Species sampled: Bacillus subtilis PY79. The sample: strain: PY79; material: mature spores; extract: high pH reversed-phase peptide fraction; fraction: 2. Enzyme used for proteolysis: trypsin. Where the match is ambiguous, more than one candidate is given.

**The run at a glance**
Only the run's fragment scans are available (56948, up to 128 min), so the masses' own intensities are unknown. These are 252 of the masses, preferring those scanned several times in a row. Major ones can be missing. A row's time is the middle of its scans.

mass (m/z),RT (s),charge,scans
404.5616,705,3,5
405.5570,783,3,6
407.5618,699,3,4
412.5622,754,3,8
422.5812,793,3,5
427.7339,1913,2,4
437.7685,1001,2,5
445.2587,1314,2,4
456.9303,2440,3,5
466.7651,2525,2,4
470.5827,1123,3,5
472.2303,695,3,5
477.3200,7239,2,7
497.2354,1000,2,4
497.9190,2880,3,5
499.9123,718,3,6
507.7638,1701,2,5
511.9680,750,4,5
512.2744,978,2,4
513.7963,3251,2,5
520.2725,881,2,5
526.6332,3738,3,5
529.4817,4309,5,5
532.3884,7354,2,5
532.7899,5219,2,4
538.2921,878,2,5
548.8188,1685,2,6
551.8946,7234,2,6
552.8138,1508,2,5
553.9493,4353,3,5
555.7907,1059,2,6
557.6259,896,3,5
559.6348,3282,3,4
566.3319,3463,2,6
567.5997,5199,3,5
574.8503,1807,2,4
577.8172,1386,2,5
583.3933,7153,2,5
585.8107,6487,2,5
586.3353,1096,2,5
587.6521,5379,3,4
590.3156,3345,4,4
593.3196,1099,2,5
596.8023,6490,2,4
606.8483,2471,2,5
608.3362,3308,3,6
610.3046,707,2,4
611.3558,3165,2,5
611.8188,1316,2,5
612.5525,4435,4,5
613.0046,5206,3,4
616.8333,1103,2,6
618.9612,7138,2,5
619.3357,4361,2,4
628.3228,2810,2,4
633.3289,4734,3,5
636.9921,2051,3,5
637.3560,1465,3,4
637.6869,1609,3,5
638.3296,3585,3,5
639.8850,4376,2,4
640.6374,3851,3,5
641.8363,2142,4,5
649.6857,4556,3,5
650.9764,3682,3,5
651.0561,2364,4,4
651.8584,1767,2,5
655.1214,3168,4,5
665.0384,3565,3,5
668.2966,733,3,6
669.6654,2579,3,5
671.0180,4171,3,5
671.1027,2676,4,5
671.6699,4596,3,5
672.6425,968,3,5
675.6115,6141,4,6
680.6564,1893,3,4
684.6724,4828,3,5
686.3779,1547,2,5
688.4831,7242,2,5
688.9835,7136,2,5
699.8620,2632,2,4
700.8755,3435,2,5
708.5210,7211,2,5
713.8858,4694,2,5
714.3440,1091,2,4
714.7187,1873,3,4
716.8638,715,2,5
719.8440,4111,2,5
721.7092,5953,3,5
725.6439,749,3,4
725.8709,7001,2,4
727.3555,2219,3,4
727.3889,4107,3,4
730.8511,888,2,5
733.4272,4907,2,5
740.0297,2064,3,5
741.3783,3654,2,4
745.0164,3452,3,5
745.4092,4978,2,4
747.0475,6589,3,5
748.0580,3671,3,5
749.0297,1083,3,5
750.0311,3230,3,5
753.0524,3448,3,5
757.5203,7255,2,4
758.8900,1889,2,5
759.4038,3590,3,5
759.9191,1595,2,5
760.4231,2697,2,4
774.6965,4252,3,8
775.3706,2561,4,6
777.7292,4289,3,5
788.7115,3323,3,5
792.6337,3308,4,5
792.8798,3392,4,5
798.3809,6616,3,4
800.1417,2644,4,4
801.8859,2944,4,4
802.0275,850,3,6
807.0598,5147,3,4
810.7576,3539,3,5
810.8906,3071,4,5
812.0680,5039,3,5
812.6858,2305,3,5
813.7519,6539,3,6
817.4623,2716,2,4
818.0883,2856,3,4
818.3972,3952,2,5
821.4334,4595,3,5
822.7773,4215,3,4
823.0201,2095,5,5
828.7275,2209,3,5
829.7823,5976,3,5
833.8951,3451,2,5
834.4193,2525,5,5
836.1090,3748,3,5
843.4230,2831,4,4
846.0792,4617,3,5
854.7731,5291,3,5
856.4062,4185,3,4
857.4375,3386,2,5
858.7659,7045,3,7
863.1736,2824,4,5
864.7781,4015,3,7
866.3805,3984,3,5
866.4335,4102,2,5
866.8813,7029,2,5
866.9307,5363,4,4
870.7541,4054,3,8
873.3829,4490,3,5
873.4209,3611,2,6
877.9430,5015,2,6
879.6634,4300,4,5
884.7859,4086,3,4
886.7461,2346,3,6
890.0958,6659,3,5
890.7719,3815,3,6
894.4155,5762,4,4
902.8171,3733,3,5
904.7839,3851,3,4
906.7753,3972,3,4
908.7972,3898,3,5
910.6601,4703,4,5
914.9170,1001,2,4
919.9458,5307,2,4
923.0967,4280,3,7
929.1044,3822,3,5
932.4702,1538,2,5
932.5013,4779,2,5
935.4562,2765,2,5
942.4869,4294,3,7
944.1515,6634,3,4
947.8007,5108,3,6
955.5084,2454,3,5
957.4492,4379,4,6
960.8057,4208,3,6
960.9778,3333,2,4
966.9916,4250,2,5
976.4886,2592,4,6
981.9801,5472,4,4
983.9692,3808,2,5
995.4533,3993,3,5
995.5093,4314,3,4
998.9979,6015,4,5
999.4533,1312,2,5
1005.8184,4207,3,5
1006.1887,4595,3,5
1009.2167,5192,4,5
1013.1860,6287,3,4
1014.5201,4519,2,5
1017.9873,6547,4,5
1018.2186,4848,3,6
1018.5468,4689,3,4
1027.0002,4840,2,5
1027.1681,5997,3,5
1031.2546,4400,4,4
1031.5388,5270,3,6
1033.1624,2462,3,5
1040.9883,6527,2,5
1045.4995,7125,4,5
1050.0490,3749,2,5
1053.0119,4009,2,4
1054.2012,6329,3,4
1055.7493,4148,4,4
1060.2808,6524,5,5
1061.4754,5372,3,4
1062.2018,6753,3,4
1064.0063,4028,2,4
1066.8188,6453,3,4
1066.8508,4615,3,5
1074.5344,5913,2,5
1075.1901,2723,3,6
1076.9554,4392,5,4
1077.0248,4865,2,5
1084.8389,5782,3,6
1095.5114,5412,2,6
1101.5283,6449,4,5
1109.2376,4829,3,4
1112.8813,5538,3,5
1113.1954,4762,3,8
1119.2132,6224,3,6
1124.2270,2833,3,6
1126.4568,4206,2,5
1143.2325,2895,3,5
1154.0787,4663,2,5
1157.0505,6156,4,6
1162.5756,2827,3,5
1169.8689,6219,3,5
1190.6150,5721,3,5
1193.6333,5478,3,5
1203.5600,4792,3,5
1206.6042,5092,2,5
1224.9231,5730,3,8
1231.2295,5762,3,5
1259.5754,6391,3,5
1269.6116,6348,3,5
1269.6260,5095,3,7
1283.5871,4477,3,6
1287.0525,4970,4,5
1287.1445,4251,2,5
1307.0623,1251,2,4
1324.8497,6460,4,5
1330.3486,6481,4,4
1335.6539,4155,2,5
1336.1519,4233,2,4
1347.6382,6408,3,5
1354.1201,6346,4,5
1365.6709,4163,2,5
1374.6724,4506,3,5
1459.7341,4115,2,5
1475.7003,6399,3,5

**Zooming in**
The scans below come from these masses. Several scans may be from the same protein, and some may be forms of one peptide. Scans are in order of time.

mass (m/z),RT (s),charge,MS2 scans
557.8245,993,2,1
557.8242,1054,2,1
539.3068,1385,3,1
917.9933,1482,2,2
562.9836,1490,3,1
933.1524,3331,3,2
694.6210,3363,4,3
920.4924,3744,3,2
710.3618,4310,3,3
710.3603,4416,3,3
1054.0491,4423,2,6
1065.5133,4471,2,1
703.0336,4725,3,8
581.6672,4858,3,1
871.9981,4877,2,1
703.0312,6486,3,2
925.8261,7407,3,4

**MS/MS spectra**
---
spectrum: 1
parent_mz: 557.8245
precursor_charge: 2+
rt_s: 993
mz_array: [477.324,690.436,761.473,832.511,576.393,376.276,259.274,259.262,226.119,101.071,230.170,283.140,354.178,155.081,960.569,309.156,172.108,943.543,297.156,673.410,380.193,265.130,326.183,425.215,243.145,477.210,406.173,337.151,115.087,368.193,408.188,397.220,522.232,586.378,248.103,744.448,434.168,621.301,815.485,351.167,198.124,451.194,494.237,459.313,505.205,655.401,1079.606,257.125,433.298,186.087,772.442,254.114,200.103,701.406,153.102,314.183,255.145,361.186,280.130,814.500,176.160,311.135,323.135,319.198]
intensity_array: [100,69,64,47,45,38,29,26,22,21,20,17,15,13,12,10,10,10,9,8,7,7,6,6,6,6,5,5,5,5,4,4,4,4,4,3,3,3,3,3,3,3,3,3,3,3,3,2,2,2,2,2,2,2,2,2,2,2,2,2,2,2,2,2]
Matched peaks: 376.276 (y1); 477.324 (y2); 576.393 (y3); 690.436 (y4); 761.473 (y5); 832.511 (y6); 960.569 (y7); 155.081 (b2); 283.140 (b3); 354.178 (b4); 425.215 (b5); 459.313 (y2-H2O); 673.410 (y4-NH3); 744.448 (y5-NH3); 814.500 (y6-H2O); 815.485 (y6-NH3); 943.543 (y7-NH3); 265.130 (b3-H2O); 337.151 (b4-NH3); 408.188 (b5-NH3); 522.232 (b6-NH3); 621.301 (b7-NH3); 255.145 (a3); 326.183 (a4); 397.220 (a5); 172.108 (QA-CO internal); 186.087 (AN internal); 198.124 (PQ-CO internal); 200.103 (QA internal); 226.119 (PQ internal); 257.125 (AAN internal); 297.156 (PQA internal); 368.193 (PQAA internal); 101.071 (imm Q); 230.170 (tag ion)
Peptide: GPQAANVTK(+229.16)
Confidence in the match: near certain, 99%

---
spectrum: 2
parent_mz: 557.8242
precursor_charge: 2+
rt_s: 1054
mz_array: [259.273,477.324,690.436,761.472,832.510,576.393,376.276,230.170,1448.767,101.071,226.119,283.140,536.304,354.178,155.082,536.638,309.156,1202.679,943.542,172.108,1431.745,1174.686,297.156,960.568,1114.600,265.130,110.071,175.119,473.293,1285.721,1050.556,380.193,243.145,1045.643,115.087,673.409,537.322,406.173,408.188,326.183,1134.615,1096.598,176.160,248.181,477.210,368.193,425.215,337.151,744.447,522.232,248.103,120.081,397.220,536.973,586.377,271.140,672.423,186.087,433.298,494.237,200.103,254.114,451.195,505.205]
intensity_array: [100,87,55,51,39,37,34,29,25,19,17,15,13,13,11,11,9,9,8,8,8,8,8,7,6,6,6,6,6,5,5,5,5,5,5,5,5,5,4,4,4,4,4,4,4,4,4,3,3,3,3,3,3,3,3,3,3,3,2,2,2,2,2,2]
Same precursor as scan 1. Recurring here: scan 1's b5, y1, y2, y3, y4, y5, y6 and y7.
Matched peaks: 376.276 (y1); 477.324 (y2); 576.393 (y3); 690.436 (y4); 761.472 (y5); 832.510 (y6); 960.568 (y7); 155.082 (b2); 283.140 (b3); 354.178 (b4); 425.215 (b5); 672.423 (y4-H2O); 673.409 (y4-NH3); 744.447 (y5-NH3); 943.542 (y7-NH3); 265.130 (b3-H2O); 337.151 (b4-NH3); 408.188 (b5-NH3); 522.232 (b6-NH3); 326.183 (a4); 397.220 (a5); 172.108 (QA-CO internal); 186.087 (AN internal); 200.103 (QA internal); 226.119 (PQ internal); 271.140 (QAA internal); 297.156 (PQA internal); 368.193 (PQAA internal); 101.071 (imm Q); 230.170 (tag ion)
Peptide: GPQAANVTK(+229.16)
Confidence in the match: near certain, 99%

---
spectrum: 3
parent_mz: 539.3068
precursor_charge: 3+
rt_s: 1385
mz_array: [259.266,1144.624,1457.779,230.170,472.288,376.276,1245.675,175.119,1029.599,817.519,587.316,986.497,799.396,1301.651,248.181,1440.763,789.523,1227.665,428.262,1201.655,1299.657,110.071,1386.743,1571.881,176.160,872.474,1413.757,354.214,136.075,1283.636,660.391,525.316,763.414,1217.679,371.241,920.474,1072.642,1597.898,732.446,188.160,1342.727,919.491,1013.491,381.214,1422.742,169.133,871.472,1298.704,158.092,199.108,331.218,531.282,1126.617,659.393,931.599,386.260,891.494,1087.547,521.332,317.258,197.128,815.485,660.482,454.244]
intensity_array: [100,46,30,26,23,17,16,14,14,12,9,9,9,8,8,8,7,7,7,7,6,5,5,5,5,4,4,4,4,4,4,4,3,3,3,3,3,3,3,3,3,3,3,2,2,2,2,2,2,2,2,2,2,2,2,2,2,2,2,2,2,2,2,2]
Matched peaks: 175.119 (y1); 371.241 (y3); 472.288 (y4); 587.316 (y5); 799.396 (y7); 331.218 (b1); 817.519 (b3); 1029.599 (b5); 1144.624 (b6); 1245.675 (b7); 1342.727 (b8); 158.092 (y1-NH3); 354.214 (y3-NH3); 1126.617 (b6-H2O); 1227.665 (b7-H2O); 660.482 (a2); 789.523 (a3); 1217.679 (a7); 230.170 (tag ion)
Peptide: (+229.16)-TK(+229.16)EPDDTPVR
Confidence in the match: near certain, 99%

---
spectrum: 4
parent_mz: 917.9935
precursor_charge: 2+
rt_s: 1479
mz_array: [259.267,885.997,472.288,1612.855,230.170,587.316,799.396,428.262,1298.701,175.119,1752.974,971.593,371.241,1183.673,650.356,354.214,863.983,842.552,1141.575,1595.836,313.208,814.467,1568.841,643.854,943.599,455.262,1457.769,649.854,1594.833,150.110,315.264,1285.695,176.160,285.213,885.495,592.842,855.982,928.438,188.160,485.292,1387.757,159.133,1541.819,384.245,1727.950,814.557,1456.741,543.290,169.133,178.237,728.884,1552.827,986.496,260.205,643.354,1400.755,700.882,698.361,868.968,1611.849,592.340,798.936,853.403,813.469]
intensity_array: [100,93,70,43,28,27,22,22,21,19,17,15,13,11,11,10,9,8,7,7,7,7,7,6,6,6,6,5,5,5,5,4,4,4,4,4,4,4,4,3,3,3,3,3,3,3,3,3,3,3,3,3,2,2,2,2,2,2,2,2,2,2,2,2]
Matched peaks: 175.119 (y1); 371.241 (y3); 472.288 (y4); 587.316 (y5); 799.396 (y7); 928.438 (y8); 1285.695 (y9); 643.354 (y9^2); 1457.769 (y11); 354.214 (y3-NH3); 455.262 (y4-NH3); 384.245 (b2-CH4SO); 485.292 (b3-CH4SO); 842.552 (b4-CH4SO); 971.593 (b5-CH4SO); 1183.673 (b7-CH4SO); 1298.701 (b8-CH4SO); 885.495 (prec-CH4SO^2); 230.170 (tag ion); 643.854 (y9^2 isotope); 885.997 (prec-CH4SO^2 isotope)
Peptide: (+229.16)-M(+15.99)ATK(+229.16)EPDDTPVR at M+1
Confidence in the match: near certain, 99%

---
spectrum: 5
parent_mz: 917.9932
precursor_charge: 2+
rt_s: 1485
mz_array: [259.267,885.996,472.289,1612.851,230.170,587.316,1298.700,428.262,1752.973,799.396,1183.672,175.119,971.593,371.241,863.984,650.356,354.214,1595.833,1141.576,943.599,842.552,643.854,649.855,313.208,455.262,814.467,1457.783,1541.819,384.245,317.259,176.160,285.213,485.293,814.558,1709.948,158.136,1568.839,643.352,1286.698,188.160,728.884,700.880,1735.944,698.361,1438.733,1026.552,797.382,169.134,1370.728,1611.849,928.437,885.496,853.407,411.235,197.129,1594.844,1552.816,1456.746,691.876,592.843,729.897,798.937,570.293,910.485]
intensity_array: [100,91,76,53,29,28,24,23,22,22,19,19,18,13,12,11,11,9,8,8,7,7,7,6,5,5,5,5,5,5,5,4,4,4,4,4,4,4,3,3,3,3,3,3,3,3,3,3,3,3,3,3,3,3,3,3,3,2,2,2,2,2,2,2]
Matched peaks: 175.119 (y1); 371.241 (y3); 472.289 (y4); 587.316 (y5); 799.396 (y7); 928.437 (y8); 643.352 (y9^2); 1457.783 (y11); 354.214 (y3-NH3); 455.262 (y4-NH3); 570.293 (y5-NH3); 384.245 (b2-CH4SO); 485.293 (b3-CH4SO); 842.552 (b4-CH4SO); 971.593 (b5-CH4SO); 1183.672 (b7-CH4SO); 1298.700 (b8-CH4SO); 885.496 (prec-CH4SO^2); 230.170 (tag ion); 643.854 (y9^2 isotope); 885.996 (prec-CH4SO^2 isotope)
Peptide: (+229.16)-M(+15.99)ATK(+229.16)EPDDTPVR at M+1
Confidence in the match: near certain, 99%

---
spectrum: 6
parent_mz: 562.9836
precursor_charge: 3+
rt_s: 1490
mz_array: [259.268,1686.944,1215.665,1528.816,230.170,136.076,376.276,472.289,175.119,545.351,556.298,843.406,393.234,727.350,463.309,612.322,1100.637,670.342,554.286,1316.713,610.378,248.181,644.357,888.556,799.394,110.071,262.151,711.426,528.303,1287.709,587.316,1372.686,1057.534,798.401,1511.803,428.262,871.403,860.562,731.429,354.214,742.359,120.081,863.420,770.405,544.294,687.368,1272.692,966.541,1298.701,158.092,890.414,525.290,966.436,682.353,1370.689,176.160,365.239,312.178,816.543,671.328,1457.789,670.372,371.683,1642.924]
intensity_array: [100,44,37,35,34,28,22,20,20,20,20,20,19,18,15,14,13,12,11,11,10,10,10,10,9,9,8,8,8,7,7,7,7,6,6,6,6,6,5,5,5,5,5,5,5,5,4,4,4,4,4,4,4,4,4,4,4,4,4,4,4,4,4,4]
Compared with scan 3, this peptide measures about 71.03 Da heavier. The peaks in common include that scan's y1, y4, y5 and y7. Shifted by that mass: that scan's b3 to 888.556 (b4 here), b5 to 1100.637 (b6 here), b6 to 1215.665 (b7 here), b7 to 1316.713 (b8 here).
Matched peaks: 175.119 (y1); 472.289 (y4); 587.316 (y5); 799.394 (y7); 888.556 (b4); 1100.637 (b6); 1215.665 (b7); 1316.713 (b8); 158.092 (y1-NH3); 354.214 (y3-NH3); 1298.701 (b8-H2O); 860.562 (a4); 1686.944 (prec); 230.170 (tag ion)
Peptide: (+229.16)-ATK(+229.16)EPDDTPVR
Confidence in the match: near certain, 98%

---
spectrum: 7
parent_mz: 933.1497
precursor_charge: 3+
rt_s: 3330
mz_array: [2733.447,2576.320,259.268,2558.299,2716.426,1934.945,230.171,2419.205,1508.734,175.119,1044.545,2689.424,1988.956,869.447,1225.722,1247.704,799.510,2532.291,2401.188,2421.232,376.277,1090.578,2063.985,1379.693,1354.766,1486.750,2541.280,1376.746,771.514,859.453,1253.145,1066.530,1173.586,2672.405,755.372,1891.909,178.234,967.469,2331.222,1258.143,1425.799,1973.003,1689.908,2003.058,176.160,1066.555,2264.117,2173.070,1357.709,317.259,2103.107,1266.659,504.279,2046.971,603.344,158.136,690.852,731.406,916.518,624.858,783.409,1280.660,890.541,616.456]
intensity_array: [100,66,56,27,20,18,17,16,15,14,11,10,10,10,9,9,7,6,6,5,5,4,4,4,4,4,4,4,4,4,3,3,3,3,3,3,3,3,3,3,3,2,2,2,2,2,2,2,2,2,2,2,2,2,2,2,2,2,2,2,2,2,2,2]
Matched peaks: 175.119 (y1); 504.279 (y4); 603.344 (y5); 731.406 (y6); 1044.545 (y9); 1173.586 (y10); 1357.709 (y12); 1508.734 (y13); 1934.945 (y17); 2063.985 (y18); 2421.232 (y19); 2046.971 (y18-NH3); 799.510 (b3-CH4SO); 1225.722 (b7-CH4SO); 1376.746 (b8-CH4SO); 1689.908 (b11-CH4SO); 2003.058 (b14-CH4SO); 2331.222 (b17-CH4SO); 230.171 (tag ion)
Peptide: (+229.16)-M(+15.99)K(+229.16)EPTLDEALEGQQQVTVER with a sodium ion in place of a proton (+21.982 Da); the site is not settled
Confidence in the match: very likely, 90%

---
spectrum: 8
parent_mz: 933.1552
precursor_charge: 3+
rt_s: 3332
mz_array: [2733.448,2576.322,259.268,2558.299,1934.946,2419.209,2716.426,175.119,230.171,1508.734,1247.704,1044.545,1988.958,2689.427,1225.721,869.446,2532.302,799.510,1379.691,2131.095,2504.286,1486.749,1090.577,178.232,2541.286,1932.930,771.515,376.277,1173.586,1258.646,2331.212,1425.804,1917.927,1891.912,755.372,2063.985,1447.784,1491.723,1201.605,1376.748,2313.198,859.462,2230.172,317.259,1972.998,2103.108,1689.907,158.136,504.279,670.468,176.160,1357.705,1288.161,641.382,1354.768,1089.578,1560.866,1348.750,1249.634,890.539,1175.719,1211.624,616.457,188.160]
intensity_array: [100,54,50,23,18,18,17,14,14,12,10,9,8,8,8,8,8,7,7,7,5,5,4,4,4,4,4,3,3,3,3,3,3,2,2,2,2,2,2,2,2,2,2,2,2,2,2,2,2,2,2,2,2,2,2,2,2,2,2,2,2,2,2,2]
Matched peaks: 175.119 (y1); 504.279 (y4); 859.462 (y7); 1044.545 (y9); 1173.586 (y10); 1357.705 (y12); 1508.734 (y13); 1934.946 (y17); 2063.985 (y18); 1917.927 (y17-NH3); 670.468 (b2-CH4SO); 799.510 (b3-CH4SO); 1225.721 (b7-CH4SO); 1376.748 (b8-CH4SO); 1447.784 (b9-CH4SO); 1560.866 (b10-CH4SO); 1689.907 (b11-CH4SO); 2131.095 (b15-CH4SO); 2230.172 (b16-CH4SO); 2331.212 (b17-CH4SO); 230.171 (tag ion)
Peptide: (+229.16)-M(+15.99)K(+229.16)EPTLDEALEGQQQVTVER with a sodium ion in place of a proton (+21.982 Da); the site is not settled
Confidence in the match: toss-up, 40%
Next best: another sequence or form (toss-up, 60%)

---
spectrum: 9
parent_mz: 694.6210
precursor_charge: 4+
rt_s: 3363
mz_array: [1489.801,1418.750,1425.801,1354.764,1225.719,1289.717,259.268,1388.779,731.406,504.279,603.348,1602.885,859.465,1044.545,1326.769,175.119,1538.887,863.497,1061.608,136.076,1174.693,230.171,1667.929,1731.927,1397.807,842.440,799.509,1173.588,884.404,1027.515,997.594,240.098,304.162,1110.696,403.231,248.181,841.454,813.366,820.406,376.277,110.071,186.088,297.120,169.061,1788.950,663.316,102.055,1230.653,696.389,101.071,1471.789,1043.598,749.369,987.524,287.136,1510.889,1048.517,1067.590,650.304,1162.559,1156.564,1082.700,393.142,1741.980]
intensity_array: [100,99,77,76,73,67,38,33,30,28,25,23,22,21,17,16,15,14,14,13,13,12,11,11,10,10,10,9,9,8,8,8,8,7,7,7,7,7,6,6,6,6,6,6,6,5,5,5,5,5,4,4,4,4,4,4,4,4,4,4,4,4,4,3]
Relative to scan 7, this peptide measures about 21.97 Da lighter. The peaks in common include that scan's y1, y4, y5, y6, y9 and y10.
Matched peaks: 175.119 (y1); 304.162 (y2); 403.231 (y3); 504.279 (y4); 603.348 (y5); 731.406 (y6); 859.465 (y7); 987.524 (y8); 1044.545 (y9); 1173.588 (y10); 1061.608 (b5); 1174.693 (b6); 1289.717 (b7); 1489.801 (b9); 1602.885 (b10); 1731.927 (b11); 1788.950 (b12); 287.136 (y2-NH3); 841.454 (y7-H2O); 842.440 (y7-NH3); 1027.515 (y9-NH3); 1156.564 (y10-NH3); 799.509 (b3-CH4SO); 1043.598 (b5-H2O); 1110.696 (b6-CH4SO); 1225.719 (b7-CH4SO); 1354.764 (b8-CH4SO); 1425.801 (b9-CH4SO); 1471.789 (b9-H2O); 1538.887 (b10-CH4SO); 1667.929 (b11-CH4SO); 186.088 (GQ internal); 101.071 (imm Q); 102.055 (imm E); 230.171 (tag ion)
Peptide: (+229.16)-M(+15.99)K(+229.16)EPTLDEALEGQQQVTVER
Confidence in the match: near certain, 98%

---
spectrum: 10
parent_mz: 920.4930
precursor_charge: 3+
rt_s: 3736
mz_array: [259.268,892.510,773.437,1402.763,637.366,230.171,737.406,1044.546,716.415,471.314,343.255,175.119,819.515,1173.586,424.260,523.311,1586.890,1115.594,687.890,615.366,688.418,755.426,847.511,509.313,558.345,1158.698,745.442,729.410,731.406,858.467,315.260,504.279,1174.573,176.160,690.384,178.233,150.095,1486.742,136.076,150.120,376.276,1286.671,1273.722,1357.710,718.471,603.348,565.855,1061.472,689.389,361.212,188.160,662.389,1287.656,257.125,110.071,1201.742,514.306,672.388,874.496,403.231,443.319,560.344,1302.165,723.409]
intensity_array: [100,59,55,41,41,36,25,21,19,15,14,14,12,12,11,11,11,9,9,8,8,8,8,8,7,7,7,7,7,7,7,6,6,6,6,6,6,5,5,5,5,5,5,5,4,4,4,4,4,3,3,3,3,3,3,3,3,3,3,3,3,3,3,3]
Compared with scan 9, this peptide measures about 16.00 Da lighter. The peaks in common include scan 9's y1, y3, y4, y5, y6, y9 and y10. Moved by the same mass: scan 9's b6 to 1158.698, b7 to 1273.722, b10 to 1586.890.
Matched peaks: 175.119 (y1); 403.231 (y3); 504.279 (y4); 603.348 (y5); 731.406 (y6); 1044.546 (y9); 1173.586 (y10); 1286.671 (y11); 1357.710 (y12); 1486.742 (y13); 361.212 (b1); 718.471 (b2); 847.511 (b3); 424.260 (b3^2); 523.311 (b5^2); 1158.698 (b6); 1273.722 (b7); 637.366 (b7^2); 1402.763 (b8); 737.406 (b9^2); 1586.890 (b10); 858.467 (b11^2); 514.306 (b5-H2O^2); 819.515 (a3); 230.171 (tag ion)
Peptide: (+229.16)-MK(+229.16)EPTLDEALEGQQQVTVER
Confidence in the match: near certain, 99%

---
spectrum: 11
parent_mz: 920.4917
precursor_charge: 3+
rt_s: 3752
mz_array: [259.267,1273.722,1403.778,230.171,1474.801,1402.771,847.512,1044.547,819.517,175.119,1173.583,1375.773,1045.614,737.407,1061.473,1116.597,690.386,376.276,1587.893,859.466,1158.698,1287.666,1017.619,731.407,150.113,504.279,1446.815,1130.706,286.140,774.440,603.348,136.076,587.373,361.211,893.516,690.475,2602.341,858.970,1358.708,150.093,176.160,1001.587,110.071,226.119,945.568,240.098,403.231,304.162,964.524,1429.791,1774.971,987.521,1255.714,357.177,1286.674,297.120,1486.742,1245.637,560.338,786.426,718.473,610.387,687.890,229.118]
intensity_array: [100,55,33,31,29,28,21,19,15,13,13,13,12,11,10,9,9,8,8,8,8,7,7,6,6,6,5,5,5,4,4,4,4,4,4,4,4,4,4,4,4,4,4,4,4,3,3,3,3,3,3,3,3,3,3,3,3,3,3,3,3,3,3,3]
Same precursor as scan 10 and at about the same time. Shared peaks include scan 10's y3, y4, y5, y6, y9, y10, y11 and y13.
Matched peaks: 175.119 (y1); 304.162 (y2); 403.231 (y3); 504.279 (y4); 603.348 (y5); 731.407 (y6); 859.466 (y7); 987.521 (y8); 1044.547 (y9); 1173.583 (y10); 1286.674 (y11); 1486.742 (y13); 361.211 (b1); 718.473 (b2); 847.512 (b3); 1045.614 (b5); 1158.698 (b6); 1273.722 (b7); 1402.771 (b8); 737.407 (b9^2); 1255.714 (b7-H2O); 690.475 (a2); 819.517 (a3); 1017.619 (a5); 1130.706 (a6); 230.171 (tag ion); 1403.778 (b8 isotope)
Peptide: (+229.16)-MK(+229.16)EPTLDEALEGQQQVTVER
Confidence in the match: near certain, 99%

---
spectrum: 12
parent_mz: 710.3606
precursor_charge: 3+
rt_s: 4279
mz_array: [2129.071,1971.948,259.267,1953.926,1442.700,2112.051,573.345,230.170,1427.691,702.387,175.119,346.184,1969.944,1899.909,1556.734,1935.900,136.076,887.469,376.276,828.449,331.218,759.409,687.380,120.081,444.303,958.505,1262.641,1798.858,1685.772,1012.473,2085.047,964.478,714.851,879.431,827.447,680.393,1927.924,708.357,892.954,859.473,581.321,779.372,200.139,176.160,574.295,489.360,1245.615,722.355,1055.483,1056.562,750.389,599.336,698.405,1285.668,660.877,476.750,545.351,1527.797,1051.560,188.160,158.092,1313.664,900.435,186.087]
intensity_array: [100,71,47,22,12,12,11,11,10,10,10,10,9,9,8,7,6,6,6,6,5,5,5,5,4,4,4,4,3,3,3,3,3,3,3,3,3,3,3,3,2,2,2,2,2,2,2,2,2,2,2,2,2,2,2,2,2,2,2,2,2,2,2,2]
Matched peaks: 175.119 (y1); 346.184 (y3); 574.295 (y5); 687.380 (y6); 1427.691 (y13); 1556.734 (y14); 1685.772 (y15); 1798.858 (y16); 331.218 (b1); 444.303 (b2); 573.345 (b3); 702.387 (b4); 759.409 (b5); 887.469 (b6); 958.505 (b7); 1442.700 (b11); 158.092 (y1-NH3); 1055.483 (y9-NH3); 545.351 (a3); 859.473 (a6); 2129.071 (prec); 120.081 (imm F); 230.170 (tag ion)
Peptide: (+229.16)-TLEEGQAVSFEIVEGNR with a sodium ion in place of a proton (+21.982 Da) (unlocalised)
Confidence in the match: very likely, 90%

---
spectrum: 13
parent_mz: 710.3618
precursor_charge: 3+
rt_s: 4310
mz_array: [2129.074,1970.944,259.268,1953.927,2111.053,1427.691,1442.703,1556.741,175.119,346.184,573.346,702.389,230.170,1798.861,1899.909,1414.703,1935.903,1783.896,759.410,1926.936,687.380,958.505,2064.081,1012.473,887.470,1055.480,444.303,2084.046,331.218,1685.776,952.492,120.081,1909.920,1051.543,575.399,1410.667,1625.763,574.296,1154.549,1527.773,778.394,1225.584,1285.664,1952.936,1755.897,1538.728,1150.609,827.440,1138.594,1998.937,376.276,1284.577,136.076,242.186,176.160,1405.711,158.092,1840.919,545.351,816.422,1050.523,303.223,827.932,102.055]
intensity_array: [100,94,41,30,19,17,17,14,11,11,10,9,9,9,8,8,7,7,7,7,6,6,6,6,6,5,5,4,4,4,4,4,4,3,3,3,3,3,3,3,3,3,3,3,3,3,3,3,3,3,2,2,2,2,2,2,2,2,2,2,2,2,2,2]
Matched peaks: no ion series assigned
Peptide: none found

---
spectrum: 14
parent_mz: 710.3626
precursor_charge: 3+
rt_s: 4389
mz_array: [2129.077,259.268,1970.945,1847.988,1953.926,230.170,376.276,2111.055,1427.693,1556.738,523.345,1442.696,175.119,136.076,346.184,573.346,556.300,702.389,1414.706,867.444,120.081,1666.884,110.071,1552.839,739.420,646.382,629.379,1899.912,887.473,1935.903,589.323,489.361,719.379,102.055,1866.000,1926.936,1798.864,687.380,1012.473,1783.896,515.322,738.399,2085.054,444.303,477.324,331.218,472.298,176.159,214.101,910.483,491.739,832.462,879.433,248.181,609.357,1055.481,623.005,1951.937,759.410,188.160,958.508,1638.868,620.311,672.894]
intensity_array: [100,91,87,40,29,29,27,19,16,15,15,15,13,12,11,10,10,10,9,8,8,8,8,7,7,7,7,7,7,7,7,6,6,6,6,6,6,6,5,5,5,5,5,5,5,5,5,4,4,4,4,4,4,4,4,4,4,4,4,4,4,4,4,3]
The same precursor as scan 12, but 2 min later. The peaks in common include that scan's b7, b11, y1, y3, y6, y13, y14 and y16.
Matched peaks: 175.119 (y1); 346.184 (y3); 687.380 (y6); 1427.693 (y13); 1556.738 (y14); 1798.864 (y16); 331.218 (b1); 444.303 (b2); 573.346 (b3); 702.389 (b4); 759.410 (b5); 887.473 (b6); 958.508 (b7); 1442.696 (b11); 1783.896 (b14); 1055.481 (y9-NH3); 1414.706 (a11); 2129.077 (prec); 102.055 (imm E); 120.081 (imm F); 230.170 (tag ion)
Peptide: (+229.16)-TLEEGQAVSFEIVEGNR with a sodium ion in place of a proton (+21.982 Da); the site is not settled
Confidence in the match: very likely, 90%

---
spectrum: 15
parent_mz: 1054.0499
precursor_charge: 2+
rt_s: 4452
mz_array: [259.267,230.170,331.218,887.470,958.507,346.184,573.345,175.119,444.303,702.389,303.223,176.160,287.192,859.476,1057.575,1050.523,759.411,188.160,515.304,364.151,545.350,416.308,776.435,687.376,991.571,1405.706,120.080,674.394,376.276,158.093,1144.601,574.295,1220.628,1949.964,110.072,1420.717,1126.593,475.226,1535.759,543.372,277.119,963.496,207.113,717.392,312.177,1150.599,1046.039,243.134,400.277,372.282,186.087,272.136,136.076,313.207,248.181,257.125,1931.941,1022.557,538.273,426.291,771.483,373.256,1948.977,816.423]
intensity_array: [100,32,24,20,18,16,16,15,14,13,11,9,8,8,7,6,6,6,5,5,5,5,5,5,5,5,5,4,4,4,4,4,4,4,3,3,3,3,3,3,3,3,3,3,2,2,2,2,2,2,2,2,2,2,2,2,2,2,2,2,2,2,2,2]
Relative to scan 12, the neutral mass is about 21.97 Da lighter. Shared peaks include that scan's b4, b5, b6, b7, y1, y3, y5 and y6. Moved by the same mass: scan 12's b11 to 1420.717, y13 to 1405.706.
Matched peaks: 175.119 (y1); 346.184 (y3); 475.226 (y4); 574.295 (y5); 687.376 (y6); 816.423 (y7); 963.496 (y8); 1050.523 (y9); 1220.628 (y11); 1405.706 (y13); 331.218 (b1); 444.303 (b2); 573.345 (b3); 702.389 (b4); 759.411 (b5); 887.470 (b6); 958.507 (b7); 1057.575 (b8); 1144.601 (b9); 1420.717 (b11); 158.093 (y1-NH3); 272.136 (y2-NH3); 426.291 (b2-H2O); 1126.593 (b9-H2O); 303.223 (a1); 416.308 (a2); 545.350 (a3); 674.394 (a4); 859.476 (a6); 186.087 (GQ internal); 243.134 (LE internal); 257.125 (GQA internal); 277.119 (FE internal); 364.151 (SFE internal); 120.080 (imm F); 230.170 (tag ion)
Peptide: (+229.16)-TLEEGQAVSFEIVEGNR
Confidence in the match: near certain, 99%

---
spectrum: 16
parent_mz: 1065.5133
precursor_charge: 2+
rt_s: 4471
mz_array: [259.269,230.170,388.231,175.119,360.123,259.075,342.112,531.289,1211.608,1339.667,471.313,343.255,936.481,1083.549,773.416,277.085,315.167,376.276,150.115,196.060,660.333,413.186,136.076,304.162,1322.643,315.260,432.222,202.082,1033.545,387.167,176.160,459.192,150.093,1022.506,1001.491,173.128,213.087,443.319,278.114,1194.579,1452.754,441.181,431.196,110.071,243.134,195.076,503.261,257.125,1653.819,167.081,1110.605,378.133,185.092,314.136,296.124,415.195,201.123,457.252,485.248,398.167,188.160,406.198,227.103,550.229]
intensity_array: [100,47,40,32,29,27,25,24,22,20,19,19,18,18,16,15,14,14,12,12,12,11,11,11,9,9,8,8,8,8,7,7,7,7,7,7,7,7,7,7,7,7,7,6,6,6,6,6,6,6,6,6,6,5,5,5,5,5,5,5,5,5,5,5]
Matched peaks: 175.119 (y1); 304.162 (y2); 432.222 (y3); 531.289 (y4); 660.333 (y5); 773.416 (y6); 936.481 (y7); 1083.549 (y8); 1211.608 (y9); 1339.667 (y10); 1452.754 (y11); 1653.819 (y13); 277.085 (b2); 378.133 (b3); 415.195 (y3-NH3); 1194.579 (y9-NH3); 1322.643 (y10-NH3); 213.087 (b2-CH4SO); 259.075 (b2-H2O); 314.136 (b3-CH4SO); 360.123 (b3-H2O); 459.192 (b4-H2O); 315.167 (SNI internal); 406.198 (YLE internal); 136.076 (imm Y)
Peptide: EM(+15.99)TVSNIQQFYLEVQER
Confidence in the match: near certain, 99%

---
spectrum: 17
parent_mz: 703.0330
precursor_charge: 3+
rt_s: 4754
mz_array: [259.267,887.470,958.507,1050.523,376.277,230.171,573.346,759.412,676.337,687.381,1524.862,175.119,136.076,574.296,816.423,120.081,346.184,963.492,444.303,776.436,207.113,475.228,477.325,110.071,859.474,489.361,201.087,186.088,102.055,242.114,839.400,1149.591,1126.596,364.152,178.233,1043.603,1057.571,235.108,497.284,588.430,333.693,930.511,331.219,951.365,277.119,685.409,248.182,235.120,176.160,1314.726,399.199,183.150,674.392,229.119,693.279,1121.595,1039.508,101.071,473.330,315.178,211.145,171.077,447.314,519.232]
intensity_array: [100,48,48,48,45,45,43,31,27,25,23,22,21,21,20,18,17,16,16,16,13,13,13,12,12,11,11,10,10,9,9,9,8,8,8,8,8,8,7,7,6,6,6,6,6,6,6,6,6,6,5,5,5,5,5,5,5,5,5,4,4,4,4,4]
The same neutral mass as scan 15, in a different charge state, but 5 min later. The peaks in common include that scan's y1, y3, y4, y5, y6, y7, y8 and y9.
Matched peaks: 175.119 (y1); 346.184 (y3); 475.228 (y4); 574.296 (y5); 687.381 (y6); 816.423 (y7); 963.492 (y8); 1050.523 (y9); 1149.591 (y10); 331.219 (b1); 444.303 (b2); 573.346 (b3); 759.412 (b5); 887.470 (b6); 958.507 (b7); 1057.571 (b8); 1126.596 (b9-H2O); 859.474 (a6); 930.511 (a7); 186.088 (GQ internal); 207.113 (SF-CO internal); 229.119 (VE internal); 235.108 (SF internal); 277.119 (FE internal); 364.152 (SFE internal); 101.071 (imm Q); 102.055 (imm E); 120.081 (imm F); 230.171 (tag ion)
Peptide: (+229.16)-TLEEGQAVSFEIVEGNR
Confidence in the match: near certain, 99%

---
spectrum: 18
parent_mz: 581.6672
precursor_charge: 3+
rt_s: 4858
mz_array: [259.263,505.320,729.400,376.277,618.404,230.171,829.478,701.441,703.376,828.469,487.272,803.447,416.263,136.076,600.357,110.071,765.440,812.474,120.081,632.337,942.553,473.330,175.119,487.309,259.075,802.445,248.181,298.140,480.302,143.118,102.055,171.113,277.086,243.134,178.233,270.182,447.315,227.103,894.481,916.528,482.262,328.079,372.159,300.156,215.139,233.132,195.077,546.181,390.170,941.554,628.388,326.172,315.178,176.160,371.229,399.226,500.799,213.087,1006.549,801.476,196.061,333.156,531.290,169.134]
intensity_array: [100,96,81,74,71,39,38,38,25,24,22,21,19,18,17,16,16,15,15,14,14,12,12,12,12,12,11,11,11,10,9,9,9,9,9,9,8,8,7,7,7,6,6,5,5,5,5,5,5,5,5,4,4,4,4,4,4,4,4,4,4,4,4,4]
Matched peaks: 175.119 (y1); 416.263 (y4); 531.290 (y5); 632.337 (y6); 703.376 (y7); 802.445 (y8); 487.272 (b3); 600.357 (b4); 729.400 (b5); 828.469 (b6); 941.554 (b7); 102.055 (imm E); 230.171 (tag ion)
Peptide: (+229.16)-EGAIEVLVATDVAAR
Confidence in the match: near certain, 99%

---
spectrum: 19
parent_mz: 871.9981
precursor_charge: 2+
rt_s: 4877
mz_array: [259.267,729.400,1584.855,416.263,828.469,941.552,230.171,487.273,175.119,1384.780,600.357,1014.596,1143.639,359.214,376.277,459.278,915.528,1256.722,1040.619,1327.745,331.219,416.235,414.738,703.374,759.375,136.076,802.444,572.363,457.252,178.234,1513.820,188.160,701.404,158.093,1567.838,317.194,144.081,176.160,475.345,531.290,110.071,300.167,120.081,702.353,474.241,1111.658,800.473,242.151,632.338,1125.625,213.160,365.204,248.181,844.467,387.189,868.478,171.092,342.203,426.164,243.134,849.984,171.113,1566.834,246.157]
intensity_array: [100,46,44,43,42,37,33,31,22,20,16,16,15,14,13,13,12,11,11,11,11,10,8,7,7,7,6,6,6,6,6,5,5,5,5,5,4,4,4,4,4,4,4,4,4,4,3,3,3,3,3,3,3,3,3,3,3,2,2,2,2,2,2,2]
Same neutral mass as scan 18, at another charge and at about the same time. Shared peaks include scan 18's b6, b7, y1, y4, y5, y6, y7 and y8.
Matched peaks: 175.119 (y1); 246.157 (y2); 317.194 (y3); 416.263 (y4); 531.290 (y5); 632.338 (y6); 703.374 (y7); 802.444 (y8); 915.528 (y9); 1014.596 (y10); 1143.639 (y11); 1256.722 (y12); 1384.780 (y14); 359.214 (b1); 416.235 (b2); 487.273 (b3); 600.357 (b4); 729.400 (b5); 828.469 (b6); 941.552 (b7); 1040.619 (b8); 1111.658 (b9); 1327.745 (b11); 158.093 (y1-NH3); 300.167 (y3-NH3); 1125.625 (y11-H2O); 331.219 (a1); 459.278 (a3); 572.363 (a4); 701.404 (a5); 800.473 (a6); 171.113 (VA internal); 213.160 (VL internal); 242.151 (GAI internal); 243.134 (IE internal); 342.203 (IEV internal); 387.189 (VATD internal); 230.171 (tag ion)
Peptide: (+229.16)-EGAIEVLVATDVAAR
Confidence in the match: near certain, 99%

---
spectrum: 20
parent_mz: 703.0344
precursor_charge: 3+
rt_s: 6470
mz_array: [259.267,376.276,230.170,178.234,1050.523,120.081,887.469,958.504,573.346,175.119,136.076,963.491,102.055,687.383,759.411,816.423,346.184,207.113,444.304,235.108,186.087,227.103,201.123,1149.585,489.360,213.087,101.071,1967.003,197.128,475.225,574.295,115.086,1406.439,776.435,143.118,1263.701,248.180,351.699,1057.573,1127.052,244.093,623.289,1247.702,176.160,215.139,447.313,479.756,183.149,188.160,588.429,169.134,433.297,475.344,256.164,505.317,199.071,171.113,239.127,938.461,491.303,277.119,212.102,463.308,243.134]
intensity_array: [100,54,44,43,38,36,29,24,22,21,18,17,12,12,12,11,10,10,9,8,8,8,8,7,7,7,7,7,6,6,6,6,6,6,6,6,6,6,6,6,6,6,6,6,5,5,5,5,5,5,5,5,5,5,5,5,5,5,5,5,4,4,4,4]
Same neutral mass as scan 15, at another charge, but 34 min later. Shared peaks include that scan's y1, y3, y4, y5, y6, y7, y8 and y9.
Matched peaks: 175.119 (y1); 346.184 (y3); 475.225 (y4); 574.295 (y5); 687.383 (y6); 816.423 (y7); 963.491 (y8); 1050.523 (y9); 1149.585 (y10); 444.304 (b2); 573.346 (b3); 759.411 (b5); 887.469 (b6); 958.504 (b7); 1057.573 (b8); 101.071 (imm Q); 102.055 (imm E); 120.081 (imm F); 230.170 (tag ion)
Peptide: (+229.16)-TLEEGQAVSFEIVEGNR
Confidence in the match: near certain, 99%

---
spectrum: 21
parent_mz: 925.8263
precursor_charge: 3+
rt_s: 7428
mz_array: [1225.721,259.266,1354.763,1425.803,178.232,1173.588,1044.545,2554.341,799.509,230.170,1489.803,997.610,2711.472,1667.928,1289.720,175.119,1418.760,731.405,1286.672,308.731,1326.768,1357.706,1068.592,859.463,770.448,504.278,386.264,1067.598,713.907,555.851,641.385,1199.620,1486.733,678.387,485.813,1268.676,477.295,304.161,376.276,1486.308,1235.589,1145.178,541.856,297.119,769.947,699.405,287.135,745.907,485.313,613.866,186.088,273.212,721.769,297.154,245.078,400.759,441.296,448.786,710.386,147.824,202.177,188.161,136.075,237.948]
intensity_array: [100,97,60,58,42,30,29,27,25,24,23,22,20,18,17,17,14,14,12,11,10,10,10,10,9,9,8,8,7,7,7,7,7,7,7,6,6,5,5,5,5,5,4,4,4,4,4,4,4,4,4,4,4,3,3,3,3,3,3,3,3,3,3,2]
The same neutral mass as scan 9, in a different charge state, but 68 min later. Recurring here: that scan's b9, y1, y2, y4, y6, y7, y9 and y10.
Matched peaks: 175.119 (y1); 304.161 (y2); 504.278 (y4); 731.405 (y6); 859.463 (y7); 1044.545 (y9); 1173.588 (y10); 1286.672 (y11); 1357.706 (y12); 1289.720 (b7); 1418.760 (b8); 1489.803 (b9); 287.135 (y2-NH3); 799.509 (b3-CH4SO); 997.610 (b5-CH4SO); 1225.721 (b7-CH4SO); 1354.763 (b8-CH4SO); 1425.803 (b9-CH4SO); 1667.928 (b11-CH4SO); 230.170 (tag ion)
Peptide: (+229.16)-M(+15.99)K(+229.16)EPTLDEALEGQQQVTVER
Confidence in the match: near certain, 99%

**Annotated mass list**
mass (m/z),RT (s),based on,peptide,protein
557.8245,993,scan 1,GPQAANVTK(+229.16),cspB
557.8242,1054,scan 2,GPQAANVTK(+229.16),cspB
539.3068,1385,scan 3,(+229.16)-TK(+229.16)EPDDTPVR,cshA
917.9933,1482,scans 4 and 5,(+229.16)-M(+15.99)ATK(+229.16)EPDDTPVR at M+1,cshA
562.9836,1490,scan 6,(+229.16)-ATK(+229.16)EPDDTPVR,cshA
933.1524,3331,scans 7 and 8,(+229.16)-M(+15.99)K(+229.16)EPTLDEALEGQQQVTVER + a sodium ion in place of a proton (+21.982 Da) (site open),cshA
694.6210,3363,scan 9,(+229.16)-M(+15.99)K(+229.16)EPTLDEALEGQQQVTVER,cshA
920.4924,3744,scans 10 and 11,(+229.16)-MK(+229.16)EPTLDEALEGQQQVTVER,cshA
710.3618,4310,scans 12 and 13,(+229.16)-TLEEGQAVSFEIVEGNR with a sodium ion in place of a proton (+21.982 Da); the site is not settled,cspB
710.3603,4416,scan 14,"(+229.16)-TLEEGQAVSFEIVEGNR plus a sodium ion in place of a proton (+21.982 Da), site not determined",cspB
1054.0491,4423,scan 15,(+229.16)-TLEEGQAVSFEIVEGNR,cspB
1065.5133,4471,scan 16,EM(+15.99)TVSNIQQFYLEVQER,cshA
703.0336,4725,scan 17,(+229.16)-TLEEGQAVSFEIVEGNR,cspB
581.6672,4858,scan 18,(+229.16)-EGAIEVLVATDVAAR,cshA
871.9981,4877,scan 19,(+229.16)-EGAIEVLVATDVAAR,cshA
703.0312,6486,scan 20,(+229.16)-TLEEGQAVSFEIVEGNR,cspB
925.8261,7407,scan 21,(+229.16)-M(+15.99)K(+229.16)EPTLDEALEGQQQVTVER,cshA

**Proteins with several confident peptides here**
- Scans 1, 2, 12, 14, 15, 17 and 20: 2 peptides of Cold shock protein CspB (cspB, P32081). These scans cover residues 40-65 of its 67 residues.
- Scans 3, 4, 5, 6, 7, 9, 10, 11, 16, 18, 19 and 21: 6 peptides of DEAD-box ATP-dependent RNA helicase CshA (cshA, P96614). These scans cover residues 210-226, 289-303, 367-386 and 422-433 of its 494 residues. Scan 8 may belong here too.